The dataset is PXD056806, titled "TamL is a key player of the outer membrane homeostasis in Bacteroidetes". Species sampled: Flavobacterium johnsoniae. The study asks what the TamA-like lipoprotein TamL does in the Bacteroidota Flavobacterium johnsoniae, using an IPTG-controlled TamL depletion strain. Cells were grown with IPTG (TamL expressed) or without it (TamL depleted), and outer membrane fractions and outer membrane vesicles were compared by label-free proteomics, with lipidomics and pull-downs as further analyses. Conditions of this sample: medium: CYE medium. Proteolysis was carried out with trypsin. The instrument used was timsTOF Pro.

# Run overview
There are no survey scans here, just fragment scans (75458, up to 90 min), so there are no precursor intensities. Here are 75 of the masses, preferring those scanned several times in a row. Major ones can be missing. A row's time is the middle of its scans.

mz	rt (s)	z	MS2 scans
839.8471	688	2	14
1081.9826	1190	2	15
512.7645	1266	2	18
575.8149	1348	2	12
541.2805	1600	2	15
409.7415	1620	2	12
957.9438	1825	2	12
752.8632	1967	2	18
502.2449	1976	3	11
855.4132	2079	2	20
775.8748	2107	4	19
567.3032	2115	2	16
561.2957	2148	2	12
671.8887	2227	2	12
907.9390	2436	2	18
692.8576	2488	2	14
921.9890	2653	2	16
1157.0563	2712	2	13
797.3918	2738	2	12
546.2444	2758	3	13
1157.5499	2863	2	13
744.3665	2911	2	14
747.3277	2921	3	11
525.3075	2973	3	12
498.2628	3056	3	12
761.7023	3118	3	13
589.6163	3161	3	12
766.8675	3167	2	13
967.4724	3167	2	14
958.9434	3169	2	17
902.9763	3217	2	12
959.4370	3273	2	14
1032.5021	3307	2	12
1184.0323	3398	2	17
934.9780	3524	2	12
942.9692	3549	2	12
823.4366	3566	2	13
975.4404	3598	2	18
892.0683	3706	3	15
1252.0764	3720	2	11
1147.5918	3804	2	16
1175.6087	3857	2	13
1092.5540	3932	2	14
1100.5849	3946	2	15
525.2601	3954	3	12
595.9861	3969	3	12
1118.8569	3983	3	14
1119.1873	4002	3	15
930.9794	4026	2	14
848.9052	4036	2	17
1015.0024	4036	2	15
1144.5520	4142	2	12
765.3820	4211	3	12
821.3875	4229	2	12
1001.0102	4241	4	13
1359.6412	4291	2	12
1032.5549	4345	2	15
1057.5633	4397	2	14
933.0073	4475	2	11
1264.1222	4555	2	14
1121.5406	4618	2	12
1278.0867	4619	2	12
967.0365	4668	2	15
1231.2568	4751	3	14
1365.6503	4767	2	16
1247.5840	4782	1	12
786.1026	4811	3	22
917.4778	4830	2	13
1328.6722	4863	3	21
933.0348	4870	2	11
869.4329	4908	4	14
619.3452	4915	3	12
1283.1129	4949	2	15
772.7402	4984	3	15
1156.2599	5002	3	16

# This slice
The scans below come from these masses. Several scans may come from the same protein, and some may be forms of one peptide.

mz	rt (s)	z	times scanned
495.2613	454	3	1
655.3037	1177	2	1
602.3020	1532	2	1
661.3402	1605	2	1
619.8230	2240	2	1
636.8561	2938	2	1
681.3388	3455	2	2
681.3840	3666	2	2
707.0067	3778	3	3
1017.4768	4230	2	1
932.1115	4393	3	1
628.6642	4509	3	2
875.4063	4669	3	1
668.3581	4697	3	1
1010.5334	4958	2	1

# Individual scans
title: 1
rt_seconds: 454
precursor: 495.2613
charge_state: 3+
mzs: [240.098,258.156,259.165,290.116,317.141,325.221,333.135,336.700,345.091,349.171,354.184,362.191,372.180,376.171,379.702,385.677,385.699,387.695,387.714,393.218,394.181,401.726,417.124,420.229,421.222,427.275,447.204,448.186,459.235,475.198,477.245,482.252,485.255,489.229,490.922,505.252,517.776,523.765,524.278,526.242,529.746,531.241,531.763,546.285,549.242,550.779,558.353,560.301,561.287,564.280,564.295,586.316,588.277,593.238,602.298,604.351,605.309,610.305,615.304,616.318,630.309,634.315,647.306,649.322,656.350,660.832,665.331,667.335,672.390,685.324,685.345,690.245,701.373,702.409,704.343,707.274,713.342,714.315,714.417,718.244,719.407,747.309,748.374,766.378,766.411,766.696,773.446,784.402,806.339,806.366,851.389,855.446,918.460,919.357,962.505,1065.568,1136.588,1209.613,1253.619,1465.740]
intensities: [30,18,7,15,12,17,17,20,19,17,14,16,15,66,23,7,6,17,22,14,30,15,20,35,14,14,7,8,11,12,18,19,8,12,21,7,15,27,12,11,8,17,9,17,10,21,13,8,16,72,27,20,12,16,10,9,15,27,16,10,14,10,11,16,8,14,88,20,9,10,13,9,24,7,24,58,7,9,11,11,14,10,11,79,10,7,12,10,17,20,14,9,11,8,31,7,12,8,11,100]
Matched peaks: y4 at 420.23 | y5 at 477.25 | y6 at 564.28 | y7 at 665.33 | y8 at 766.38 | y10 at 962.51 | b3 at 394.18 | y7-H2O at 647.31 | y8-H2O at 748.37 | b2-NH3 at 240.10 | b3-H2O at 376.17 | b4-NH3 at 505.25 | b5-NH3 at 602.30 | b6-NH3 at 701.37 | b10-H2O 2+ at 523.77 | b13-NH3 2+ at 660.83
Call: QQHKPVTTSGAMAK, 0.99
Source protein: Cyclohex-1-ene-1-carbonyl-CoA dehydrogenase (SAMN05444388_11358, A0A1M5U932)

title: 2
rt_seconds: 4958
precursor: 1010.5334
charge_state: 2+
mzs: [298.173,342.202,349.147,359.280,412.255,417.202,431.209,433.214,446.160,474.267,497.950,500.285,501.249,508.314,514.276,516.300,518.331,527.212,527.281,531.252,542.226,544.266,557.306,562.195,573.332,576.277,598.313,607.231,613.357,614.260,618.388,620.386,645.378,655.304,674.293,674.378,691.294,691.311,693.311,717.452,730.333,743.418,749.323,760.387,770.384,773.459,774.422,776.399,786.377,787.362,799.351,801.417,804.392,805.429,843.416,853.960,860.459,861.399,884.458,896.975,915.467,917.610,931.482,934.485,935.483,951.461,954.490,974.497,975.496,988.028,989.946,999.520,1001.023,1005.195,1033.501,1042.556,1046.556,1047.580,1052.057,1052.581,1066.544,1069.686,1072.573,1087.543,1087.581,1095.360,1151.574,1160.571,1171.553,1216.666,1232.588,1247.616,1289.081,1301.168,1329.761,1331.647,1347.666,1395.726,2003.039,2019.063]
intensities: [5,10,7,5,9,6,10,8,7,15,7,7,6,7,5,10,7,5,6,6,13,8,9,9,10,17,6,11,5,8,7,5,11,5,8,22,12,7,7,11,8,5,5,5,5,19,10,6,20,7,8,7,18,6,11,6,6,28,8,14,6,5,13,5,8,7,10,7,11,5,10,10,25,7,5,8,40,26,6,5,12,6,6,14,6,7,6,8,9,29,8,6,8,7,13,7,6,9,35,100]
Matched peaks: y4 at 474.27 | y5 at 573.33 | y6 at 674.38 | y7 at 773.46 | y9 at 1046.56 | y11 at 1216.67 | y12 at 1329.76 | y16 2+ at 896.98 | b5 at 576.28 | b6 at 691.31 | b7 at 804.39 | b8 at 861.40 | b9 at 974.50 | b10 at 1087.58 | b11 at 1247.62 | y8-H2O at 915.47 | b7-H2O at 786.38 | b7-NH3 at 787.36 | b8-H2O at 843.42 | a7 at 776.40
Call: LNSFNDLGLLC[Carbamidomethyl]VTVDALR, 0.99
Source protein: Ribose-phosphate pyrophosphokinase (SAMN05444388_10957, A0A1M5RYJ3)

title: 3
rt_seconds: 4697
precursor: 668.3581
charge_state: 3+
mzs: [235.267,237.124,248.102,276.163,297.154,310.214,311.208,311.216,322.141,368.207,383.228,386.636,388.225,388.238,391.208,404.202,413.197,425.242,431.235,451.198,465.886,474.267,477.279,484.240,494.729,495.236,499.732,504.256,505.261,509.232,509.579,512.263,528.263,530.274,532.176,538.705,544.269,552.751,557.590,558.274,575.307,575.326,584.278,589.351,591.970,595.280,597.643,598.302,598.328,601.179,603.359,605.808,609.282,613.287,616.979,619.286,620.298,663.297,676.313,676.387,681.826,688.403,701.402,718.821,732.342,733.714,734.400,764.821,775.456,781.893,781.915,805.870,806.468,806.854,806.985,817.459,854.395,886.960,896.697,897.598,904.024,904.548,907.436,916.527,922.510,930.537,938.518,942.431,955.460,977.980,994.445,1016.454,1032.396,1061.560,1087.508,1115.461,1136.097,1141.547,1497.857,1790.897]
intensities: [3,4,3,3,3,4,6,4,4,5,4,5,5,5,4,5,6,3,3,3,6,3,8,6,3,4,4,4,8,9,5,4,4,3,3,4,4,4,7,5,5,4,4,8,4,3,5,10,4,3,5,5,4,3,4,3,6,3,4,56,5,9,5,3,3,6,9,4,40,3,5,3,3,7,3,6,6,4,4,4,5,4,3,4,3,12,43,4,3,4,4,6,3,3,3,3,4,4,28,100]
Matched peaks: y5 at 589.35 | y6 at 676.39 | y7 at 775.46 | y7 2+ at 388.23 | y8 at 938.52 | y13 2+ at 781.92 | y15 at 1790.90 | y15 3+ at 597.64 | b3 at 310.21 | y15-H2O 2+ at 886.96 | b10-H2O 2+ at 605.81 | int(PMKFD) at 619.29
Call: VLPMKFDSFYVSLLSEK, 0.90
Source protein: Methyltransferase domain-containing protein (SAMN05444388_108180, A0A1M5RKL3)

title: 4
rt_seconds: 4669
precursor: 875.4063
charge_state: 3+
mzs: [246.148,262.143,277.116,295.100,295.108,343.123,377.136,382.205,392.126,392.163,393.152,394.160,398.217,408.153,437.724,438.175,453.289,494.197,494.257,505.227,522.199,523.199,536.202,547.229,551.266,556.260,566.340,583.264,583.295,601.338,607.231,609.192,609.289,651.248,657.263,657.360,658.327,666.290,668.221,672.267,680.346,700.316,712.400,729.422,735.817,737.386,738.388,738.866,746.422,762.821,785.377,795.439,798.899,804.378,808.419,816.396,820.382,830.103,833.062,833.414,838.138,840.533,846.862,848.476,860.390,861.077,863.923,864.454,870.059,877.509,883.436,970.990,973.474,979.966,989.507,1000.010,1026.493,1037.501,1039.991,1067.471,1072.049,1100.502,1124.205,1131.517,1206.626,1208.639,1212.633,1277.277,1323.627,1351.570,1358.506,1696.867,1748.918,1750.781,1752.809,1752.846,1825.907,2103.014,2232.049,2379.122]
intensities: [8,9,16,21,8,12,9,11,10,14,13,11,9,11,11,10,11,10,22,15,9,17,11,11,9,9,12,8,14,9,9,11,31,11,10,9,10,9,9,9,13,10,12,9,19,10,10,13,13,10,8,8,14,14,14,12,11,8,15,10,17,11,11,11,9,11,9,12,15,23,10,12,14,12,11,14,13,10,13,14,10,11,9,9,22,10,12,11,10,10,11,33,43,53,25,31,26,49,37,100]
Matched peaks: y4 at 494.26 | y5 at 609.29 | y6 at 737.39 | y15 at 1696.87 | y16 at 1825.91 | y18 at 2103.01 | y19 at 2232.05 | y20 at 2379.12 | b4 at 522.20 | b11-NH3 at 1358.51 | int(EYNE) at 536.20
Call: MNFEYNETQSMIAQSIKDFAEK, 0.90
Source protein: Cyclohex-1-ene-1-carbonyl-CoA dehydrogenase (SAMN05444388_11358, A0A1M5U932)

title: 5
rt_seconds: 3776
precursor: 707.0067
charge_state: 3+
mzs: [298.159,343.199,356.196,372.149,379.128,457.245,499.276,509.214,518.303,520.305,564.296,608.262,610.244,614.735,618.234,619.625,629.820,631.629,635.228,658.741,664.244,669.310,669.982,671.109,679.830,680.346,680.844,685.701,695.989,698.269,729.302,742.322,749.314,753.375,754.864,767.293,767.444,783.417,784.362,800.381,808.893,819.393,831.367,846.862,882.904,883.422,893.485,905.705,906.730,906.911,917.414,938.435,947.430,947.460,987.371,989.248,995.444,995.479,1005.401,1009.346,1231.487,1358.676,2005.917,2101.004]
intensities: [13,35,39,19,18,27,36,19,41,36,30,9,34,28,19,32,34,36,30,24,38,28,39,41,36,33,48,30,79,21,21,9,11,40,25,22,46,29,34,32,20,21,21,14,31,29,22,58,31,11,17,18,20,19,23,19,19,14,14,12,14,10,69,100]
Matched peaks: y7 at 767.44 | y9 2+ at 499.28 | y12 at 1358.68 | y12 2+ at 679.83 | y13 2+ at 753.38 | y17 at 2005.92 | b3 at 356.20 | y14-H2O 2+ at 808.89
Call: INQEEFTMETEHIALEGK, 0.90
Source protein: UDP-N-acetylmuramoylalanine--D-glutamate ligase (murD, A5FIY1)

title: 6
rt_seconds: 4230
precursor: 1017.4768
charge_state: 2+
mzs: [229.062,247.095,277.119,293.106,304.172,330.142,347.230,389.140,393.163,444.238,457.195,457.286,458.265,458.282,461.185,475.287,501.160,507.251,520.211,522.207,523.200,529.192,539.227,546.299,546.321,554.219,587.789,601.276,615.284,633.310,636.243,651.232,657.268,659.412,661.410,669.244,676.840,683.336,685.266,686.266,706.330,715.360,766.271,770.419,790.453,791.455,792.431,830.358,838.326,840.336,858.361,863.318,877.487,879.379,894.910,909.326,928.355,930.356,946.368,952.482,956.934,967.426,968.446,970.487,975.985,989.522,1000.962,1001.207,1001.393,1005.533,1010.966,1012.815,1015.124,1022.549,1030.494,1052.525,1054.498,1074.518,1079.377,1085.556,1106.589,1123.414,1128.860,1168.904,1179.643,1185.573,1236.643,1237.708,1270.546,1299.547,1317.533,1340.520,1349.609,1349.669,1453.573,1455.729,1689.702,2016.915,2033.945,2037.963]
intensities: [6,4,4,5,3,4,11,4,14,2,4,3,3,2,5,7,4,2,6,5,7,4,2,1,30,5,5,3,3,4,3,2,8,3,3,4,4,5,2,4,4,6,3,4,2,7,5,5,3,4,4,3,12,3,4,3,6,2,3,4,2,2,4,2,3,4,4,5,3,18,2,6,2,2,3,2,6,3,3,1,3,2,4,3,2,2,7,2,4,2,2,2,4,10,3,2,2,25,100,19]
Matched peaks: y3 at 347.23 | y4 at 475.29 | y5 at 546.32 | y6 at 659.41 | y7 at 790.45 | y8 at 877.49 | y9 at 1005.53 | y10 at 1106.59 | y12 at 1349.67 | b3 at 393.16 | b4 at 522.21 | b5 at 685.27 | b7 at 928.36 | y4-H2O at 457.29 | y4-NH3 at 458.27 | b2-NH3 at 229.06 | a5 at 657.27 | parent at 2033.95
Call: MNFEYNETQSMIAQSIK, 0.90
Source protein: Cyclohex-1-ene-1-carbonyl-CoA dehydrogenase (SAMN05444388_11358, A0A1M5U932)

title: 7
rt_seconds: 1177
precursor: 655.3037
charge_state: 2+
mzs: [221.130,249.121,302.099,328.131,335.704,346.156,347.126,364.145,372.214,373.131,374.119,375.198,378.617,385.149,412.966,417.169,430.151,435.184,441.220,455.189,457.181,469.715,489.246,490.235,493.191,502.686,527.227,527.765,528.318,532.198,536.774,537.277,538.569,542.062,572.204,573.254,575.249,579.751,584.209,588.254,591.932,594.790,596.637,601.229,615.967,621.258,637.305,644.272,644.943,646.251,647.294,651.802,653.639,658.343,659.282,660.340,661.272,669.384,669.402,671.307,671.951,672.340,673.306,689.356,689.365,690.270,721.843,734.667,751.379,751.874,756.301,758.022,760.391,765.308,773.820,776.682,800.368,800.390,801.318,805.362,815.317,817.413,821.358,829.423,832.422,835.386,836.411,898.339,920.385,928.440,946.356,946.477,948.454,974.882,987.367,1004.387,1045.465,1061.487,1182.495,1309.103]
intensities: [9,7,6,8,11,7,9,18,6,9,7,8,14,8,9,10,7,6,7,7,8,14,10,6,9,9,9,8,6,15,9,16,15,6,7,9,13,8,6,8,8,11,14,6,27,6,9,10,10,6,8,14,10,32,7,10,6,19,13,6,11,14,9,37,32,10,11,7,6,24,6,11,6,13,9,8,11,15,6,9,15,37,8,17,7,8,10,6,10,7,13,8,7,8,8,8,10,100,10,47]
Matched peaks: y3 at 375.20 | y4 at 489.25 | y6 at 689.36 | y7 at 760.39 | y8 at 817.41 | y9 at 946.48 | y10 at 1061.49 | b2 at 249.12 | b3 at 364.15 | b4 at 493.19 | b6 at 621.26 | b8 at 821.36 | y6-NH3 at 672.34 | y8-NH3 at 800.39 | y9-H2O at 928.44 | b5-H2O at 532.20 | b7-H2O at 690.27 | a2 at 221.13 | int(DEG) at 302.10
Call: TFDEGASINNNK, 0.99
Source protein: UDP-N-acetylmuramoylalanine--D-glutamate ligase (murD, A5FIY1)

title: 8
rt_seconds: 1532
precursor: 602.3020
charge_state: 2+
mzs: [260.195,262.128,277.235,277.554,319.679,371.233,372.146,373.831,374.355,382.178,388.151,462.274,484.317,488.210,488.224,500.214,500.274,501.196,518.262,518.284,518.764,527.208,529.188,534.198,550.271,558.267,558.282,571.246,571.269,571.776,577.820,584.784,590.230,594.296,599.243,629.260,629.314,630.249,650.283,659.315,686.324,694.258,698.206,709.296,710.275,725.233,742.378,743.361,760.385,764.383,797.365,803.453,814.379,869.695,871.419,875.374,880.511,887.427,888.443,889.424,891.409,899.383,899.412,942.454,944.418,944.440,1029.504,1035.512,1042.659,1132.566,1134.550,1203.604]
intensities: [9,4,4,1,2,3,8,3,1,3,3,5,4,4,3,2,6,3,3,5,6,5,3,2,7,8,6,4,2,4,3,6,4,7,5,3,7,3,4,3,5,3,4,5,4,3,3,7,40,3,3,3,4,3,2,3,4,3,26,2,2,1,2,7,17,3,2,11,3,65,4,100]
Matched peaks: y2 at 260.20 | y4 at 518.28 | y6 at 760.39 | y7 at 888.44 | y8 at 1035.51 | y8 2+ at 518.26 | y9 at 1132.57 | b5 at 558.27 | b6 at 686.32 | b8 at 944.42 | y3-H2O at 371.23 | y4-H2O at 500.27 | y5-NH3 at 629.31 | y6-H2O at 742.38 | y6-NH3 at 743.36 | y7-NH3 at 871.42 | b7-H2O at 797.37 | parent at 1203.60 | int(QNQE) at 500.21 | int(NQEE) at 501.20
Call: APFQNQEEIK, 0.99
Source protein: Ribose-phosphate pyrophosphokinase (SAMN05444388_10957, A0A1M5RYJ3)

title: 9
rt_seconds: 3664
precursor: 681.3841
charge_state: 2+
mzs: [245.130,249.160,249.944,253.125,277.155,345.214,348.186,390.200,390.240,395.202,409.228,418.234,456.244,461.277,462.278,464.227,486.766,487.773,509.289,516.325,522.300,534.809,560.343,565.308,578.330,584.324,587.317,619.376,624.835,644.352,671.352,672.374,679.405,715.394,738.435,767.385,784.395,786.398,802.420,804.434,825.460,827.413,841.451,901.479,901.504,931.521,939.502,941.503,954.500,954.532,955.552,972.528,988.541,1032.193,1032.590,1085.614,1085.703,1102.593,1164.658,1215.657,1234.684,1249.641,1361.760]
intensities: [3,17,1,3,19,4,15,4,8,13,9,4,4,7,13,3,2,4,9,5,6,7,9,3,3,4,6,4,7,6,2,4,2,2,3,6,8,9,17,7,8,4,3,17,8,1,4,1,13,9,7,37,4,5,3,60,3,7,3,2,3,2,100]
Matched peaks: y5 at 578.33 | y6 at 715.39 | y7 at 802.42 | y8 at 901.48 | y9 at 972.53 | y9 2+ at 486.77 | y10 at 1085.61 | y11 2+ at 624.84 | b2 at 277.16 | b3 at 390.24 | b4 at 461.28 | b5 at 560.34 | b8 at 841.45 | b9 at 954.53 | b11 at 1215.66 | y7-H2O at 784.40 | y9-H2O at 954.50 | a2 at 249.16 | parent-H2O 2+ at 672.37 | parent at 1361.76 | int(AVSH) at 395.20
Call: LYLAVSHGIFNK, 0.99
Source protein: Ribose-phosphate pyrophosphokinase (SAMN05444388_10957, A0A1M5RYJ3)

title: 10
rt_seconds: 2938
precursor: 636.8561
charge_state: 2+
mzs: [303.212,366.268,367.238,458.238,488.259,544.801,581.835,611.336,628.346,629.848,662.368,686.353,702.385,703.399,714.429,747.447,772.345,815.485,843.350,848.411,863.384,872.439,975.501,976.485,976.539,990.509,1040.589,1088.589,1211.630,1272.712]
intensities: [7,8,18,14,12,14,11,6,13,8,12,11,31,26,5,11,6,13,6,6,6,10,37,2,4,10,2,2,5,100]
Matched peaks: y2 at 303.21 | y6 at 702.39 | y7 at 815.49 | y8 at 975.50 | y8 2+ at 488.26 | y9 at 1088.59 | y9 2+ at 544.80 | b4 at 458.24 | b6 at 628.35 | parent at 1272.71
Call: AIIC[Carbamidomethyl]LGIDNRK, 0.99
Source protein: UDP-N-acetylmuramoylalanine--D-glutamate ligase (murD, A5FIY1)

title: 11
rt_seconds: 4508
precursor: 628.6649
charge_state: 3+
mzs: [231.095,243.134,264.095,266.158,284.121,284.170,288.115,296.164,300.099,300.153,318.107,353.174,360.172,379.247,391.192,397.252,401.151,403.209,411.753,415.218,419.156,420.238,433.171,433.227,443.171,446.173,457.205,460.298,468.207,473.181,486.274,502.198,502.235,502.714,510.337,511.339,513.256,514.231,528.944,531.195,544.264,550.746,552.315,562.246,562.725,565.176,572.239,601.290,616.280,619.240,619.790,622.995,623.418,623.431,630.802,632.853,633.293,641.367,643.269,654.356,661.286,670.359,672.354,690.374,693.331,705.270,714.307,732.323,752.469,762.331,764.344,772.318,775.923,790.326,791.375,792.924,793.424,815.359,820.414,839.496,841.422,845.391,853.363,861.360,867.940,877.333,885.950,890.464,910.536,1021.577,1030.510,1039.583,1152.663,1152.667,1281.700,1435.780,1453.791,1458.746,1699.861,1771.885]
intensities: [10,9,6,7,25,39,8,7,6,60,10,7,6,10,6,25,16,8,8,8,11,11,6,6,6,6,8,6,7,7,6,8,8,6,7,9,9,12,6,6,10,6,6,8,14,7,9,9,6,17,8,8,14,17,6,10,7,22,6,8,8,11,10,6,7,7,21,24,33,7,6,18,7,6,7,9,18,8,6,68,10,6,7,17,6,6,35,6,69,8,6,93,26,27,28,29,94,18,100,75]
Matched peaks: y2 at 284.17 | y3 at 397.25 | y4 at 510.34 | y5 at 623.42 | y6 at 752.47 | y7 at 839.50 | y8 at 910.54 | y9 at 1039.58 | y10 at 1152.66 | y11 at 1281.70 | y11 2+ at 641.37 | y13 at 1453.79 | y14 2+ at 792.92 | y14 3+ at 528.94 | y15 at 1699.86 | y16 2+ at 885.95 | b3 at 300.15 | b5 at 502.24 | b7 at 732.32 | b8 at 845.39 | y3-H2O at 379.25 | y9-H2O at 1021.58 | y11-NH3 2+ at 632.85 | y13-H2O at 1435.78 | y15-H2O 2+ at 841.42 | b7-H2O at 714.31 | parent-NH3 3+ at 623.00 | int(EI) at 243.13 | int(ATEI) at 415.22 | int(DMAT) at 419.16
Call: LADMATEIEASELLLHK, 0.99
Source protein: Cyclohex-1-ene-1-carbonyl-CoA dehydrogenase (SAMN05444388_11358, A0A1M5U932)

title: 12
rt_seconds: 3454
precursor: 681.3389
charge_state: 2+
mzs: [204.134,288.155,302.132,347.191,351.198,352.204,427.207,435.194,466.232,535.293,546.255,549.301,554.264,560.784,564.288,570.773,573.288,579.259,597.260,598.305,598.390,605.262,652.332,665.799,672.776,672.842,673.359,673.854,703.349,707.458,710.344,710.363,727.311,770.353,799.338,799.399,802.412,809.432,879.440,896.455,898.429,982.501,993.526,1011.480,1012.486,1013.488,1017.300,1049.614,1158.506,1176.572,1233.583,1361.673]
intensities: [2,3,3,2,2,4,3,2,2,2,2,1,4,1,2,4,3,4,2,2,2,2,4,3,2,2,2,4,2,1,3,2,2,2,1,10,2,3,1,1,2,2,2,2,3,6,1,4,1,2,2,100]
Matched peaks: y2 at 204.13 | y3 at 351.20 | y4 at 466.23 | y6 at 652.33 | y7 at 799.40 | y9 at 1013.49 | y10 at 1176.57 | y11 at 1233.58 | b6 at 710.34 | b7 at 809.43 | b8 at 896.46 | b9 at 1011.48 | b5-NH3 at 546.26 | b8-NH3 at 879.44 | b10-H2O 2+ at 570.77 | parent at 1361.67
Call: KGYDVFVSDFGK, 0.99
Source protein: UDP-N-acetylmuramoylalanine--D-glutamate ligase (murD, A5FIY1)

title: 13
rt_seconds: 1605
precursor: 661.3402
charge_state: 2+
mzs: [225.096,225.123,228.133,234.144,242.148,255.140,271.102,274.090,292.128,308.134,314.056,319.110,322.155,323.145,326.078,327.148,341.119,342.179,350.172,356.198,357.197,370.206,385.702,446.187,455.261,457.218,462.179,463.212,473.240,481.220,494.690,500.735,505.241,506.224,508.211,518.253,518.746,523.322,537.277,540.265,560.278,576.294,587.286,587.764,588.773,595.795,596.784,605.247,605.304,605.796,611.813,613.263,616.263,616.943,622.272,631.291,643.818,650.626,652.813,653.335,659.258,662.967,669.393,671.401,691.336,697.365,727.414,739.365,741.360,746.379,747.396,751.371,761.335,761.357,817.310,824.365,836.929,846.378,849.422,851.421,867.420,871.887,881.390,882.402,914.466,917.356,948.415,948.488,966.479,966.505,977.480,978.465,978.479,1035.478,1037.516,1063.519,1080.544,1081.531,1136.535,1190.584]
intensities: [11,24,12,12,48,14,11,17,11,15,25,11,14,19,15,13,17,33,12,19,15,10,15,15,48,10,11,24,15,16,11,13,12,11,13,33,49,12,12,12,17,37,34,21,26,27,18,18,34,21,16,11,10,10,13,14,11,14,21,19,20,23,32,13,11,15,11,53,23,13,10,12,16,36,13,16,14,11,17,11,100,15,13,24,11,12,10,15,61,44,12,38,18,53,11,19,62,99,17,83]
Matched peaks: y2 at 234.14 | y4 at 463.21 | y5 at 576.29 | y6 at 739.37 | y7 at 867.42 | y8 at 966.48 | y9 at 1080.54 | b2 at 242.15 | b3 at 356.20 | b4 at 455.26 | b6 at 746.38 | y4-NH3 at 446.19 | y7-H2O at 849.42 | y8-H2O at 948.49 | y9-NH3 at 1063.52 | y10-H2O at 1190.58 | y10-H2O 2+ at 595.80 | b2-NH3 at 225.12 | int(QNV) at 342.18 | int(NVQY) at 505.24 | int(YIND) at 506.22
Call: IQNVQYINDSK, 0.99
Source protein: UDP-N-acetylmuramoylalanine--D-glutamate ligase (murD, A5FIY1)

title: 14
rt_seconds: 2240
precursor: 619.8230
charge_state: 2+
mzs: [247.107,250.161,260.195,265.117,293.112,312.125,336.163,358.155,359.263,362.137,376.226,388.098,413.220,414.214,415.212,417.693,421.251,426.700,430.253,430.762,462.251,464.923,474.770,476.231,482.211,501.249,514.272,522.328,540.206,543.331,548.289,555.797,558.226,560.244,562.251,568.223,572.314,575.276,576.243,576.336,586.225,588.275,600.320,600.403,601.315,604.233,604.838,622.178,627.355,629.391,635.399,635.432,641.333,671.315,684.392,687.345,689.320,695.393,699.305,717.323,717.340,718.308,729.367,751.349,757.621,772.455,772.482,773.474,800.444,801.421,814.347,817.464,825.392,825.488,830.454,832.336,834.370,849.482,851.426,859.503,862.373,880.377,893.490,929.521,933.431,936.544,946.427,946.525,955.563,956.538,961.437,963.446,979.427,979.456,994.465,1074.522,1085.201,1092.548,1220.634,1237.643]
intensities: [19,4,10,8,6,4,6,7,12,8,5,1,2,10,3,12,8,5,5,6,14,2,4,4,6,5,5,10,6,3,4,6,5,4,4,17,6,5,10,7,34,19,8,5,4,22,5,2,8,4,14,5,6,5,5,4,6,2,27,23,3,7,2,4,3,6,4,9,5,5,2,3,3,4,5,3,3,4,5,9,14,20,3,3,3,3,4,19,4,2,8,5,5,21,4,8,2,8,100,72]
Matched peaks: y2 at 260.20 | y3 at 359.26 | y4 at 522.33 | y6 at 772.48 | y7 at 859.50 | y7 2+ at 430.25 | y8 at 946.53 | b2 at 293.11 | b5 at 604.23 | b6 at 717.32 | b7 at 880.38 | b8 at 979.46 | b9 at 1092.55 | y7-H2O 2+ at 421.25 | y8-NH3 at 929.52 | b3-H2O at 362.14 | b5-H2O at 586.23 | b6-H2O at 699.31 | b7-H2O at 862.37 | b8-H2O at 961.44 | b9-H2O at 1074.52 | a2 at 265.12 | a6 at 689.32 | int(HIY) at 414.21
Call: EYSSHIYVLK, 0.99
Source protein: Methyltransferase domain-containing protein (SAMN05444388_108180, A0A1M5RKL3)

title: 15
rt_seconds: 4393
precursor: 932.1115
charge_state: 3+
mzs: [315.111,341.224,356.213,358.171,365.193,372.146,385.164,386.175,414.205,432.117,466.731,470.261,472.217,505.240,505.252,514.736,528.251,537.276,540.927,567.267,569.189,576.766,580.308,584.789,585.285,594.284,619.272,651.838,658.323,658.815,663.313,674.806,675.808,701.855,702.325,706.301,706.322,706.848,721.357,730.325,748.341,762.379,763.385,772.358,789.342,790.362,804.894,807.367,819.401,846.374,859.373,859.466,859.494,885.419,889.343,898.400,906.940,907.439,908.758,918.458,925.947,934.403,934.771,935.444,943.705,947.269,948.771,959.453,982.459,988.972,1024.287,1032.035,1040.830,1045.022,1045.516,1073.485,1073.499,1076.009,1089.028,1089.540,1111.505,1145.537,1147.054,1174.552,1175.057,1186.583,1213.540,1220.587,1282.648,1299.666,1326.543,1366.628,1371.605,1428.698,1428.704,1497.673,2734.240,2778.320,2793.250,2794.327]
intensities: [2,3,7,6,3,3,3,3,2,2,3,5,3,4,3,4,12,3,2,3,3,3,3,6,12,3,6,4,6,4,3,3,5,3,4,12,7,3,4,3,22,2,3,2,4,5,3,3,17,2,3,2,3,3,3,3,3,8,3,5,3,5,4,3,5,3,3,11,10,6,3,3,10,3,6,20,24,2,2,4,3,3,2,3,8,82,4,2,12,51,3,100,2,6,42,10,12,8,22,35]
Matched peaks: nothing assigned
Call: no confident match

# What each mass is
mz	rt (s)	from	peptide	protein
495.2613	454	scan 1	QQHKPVTTSGAMAK	Cyclohex-1-ene-1-carbonyl-CoA dehydrogenase (A0A1M5U932)
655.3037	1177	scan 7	TFDEGASINNNK	murD
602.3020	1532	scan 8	APFQNQEEIK	Ribose-phosphate pyrophosphokinase (A0A1M5RYJ3)
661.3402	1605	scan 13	IQNVQYINDSK	murD
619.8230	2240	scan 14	EYSSHIYVLK	Methyltransferase domain-containing protein (A0A1M5RKL3)
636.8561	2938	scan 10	AIIC[Carbamidomethyl]LGIDNRK	murD
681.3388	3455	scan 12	KGYDVFVSDFGK	murD
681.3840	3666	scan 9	LYLAVSHGIFNK	Ribose-phosphate pyrophosphokinase (A0A1M5RYJ3)
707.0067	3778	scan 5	INQEEFTMETEHIALEGK	murD
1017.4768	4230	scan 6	MNFEYNETQSMIAQSIK	Cyclohex-1-ene-1-carbonyl-CoA dehydrogenase (A0A1M5U932)
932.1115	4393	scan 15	unlabelled	-
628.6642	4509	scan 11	LADMATEIEASELLLHK	Cyclohex-1-ene-1-carbonyl-CoA dehydrogenase (A0A1M5U932)
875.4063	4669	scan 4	MNFEYNETQSMIAQSIKDFAEK	Cyclohex-1-ene-1-carbonyl-CoA dehydrogenase (A0A1M5U932)
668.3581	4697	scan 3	VLPMKFDSFYVSLLSEK	Methyltransferase domain-containing protein (A0A1M5RKL3)
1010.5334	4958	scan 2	LNSFNDLGLLC[Carbamidomethyl]VTVDALR	Ribose-phosphate pyrophosphokinase (A0A1M5RYJ3)

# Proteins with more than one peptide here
- Scans 1, 4, 6 and 11: 4 peptides of Cyclohex-1-ene-1-carbonyl-CoA dehydrogenase (SAMN05444388_11358, A0A1M5U932). These scans cover residues 1-22, 285-301 and 307-320 of its 380 residues.
- Scans 2, 8 and 9: 3 peptides of Ribose-phosphate pyrophosphokinase (SAMN05444388_10957, A0A1M5RYJ3). These scans cover residues 10-19, 50-67 and 232-243 of its 275 residues.
- Scans 3 and 14: 2 peptides of Methyltransferase domain-containing protein (SAMN05444388_108180, A0A1M5RKL3). These scans cover residues 228-244 and 271-280 of its 282 residues.
- Scans 5, 7, 10, 12 and 13: 5 peptides of UDP-N-acetylmuramoylalanine--D-glutamate ligase (murD, A5FIY1). These scans cover residues 22-33, 239-250, 255-272, 315-325 and 369-379 of its 443 residues.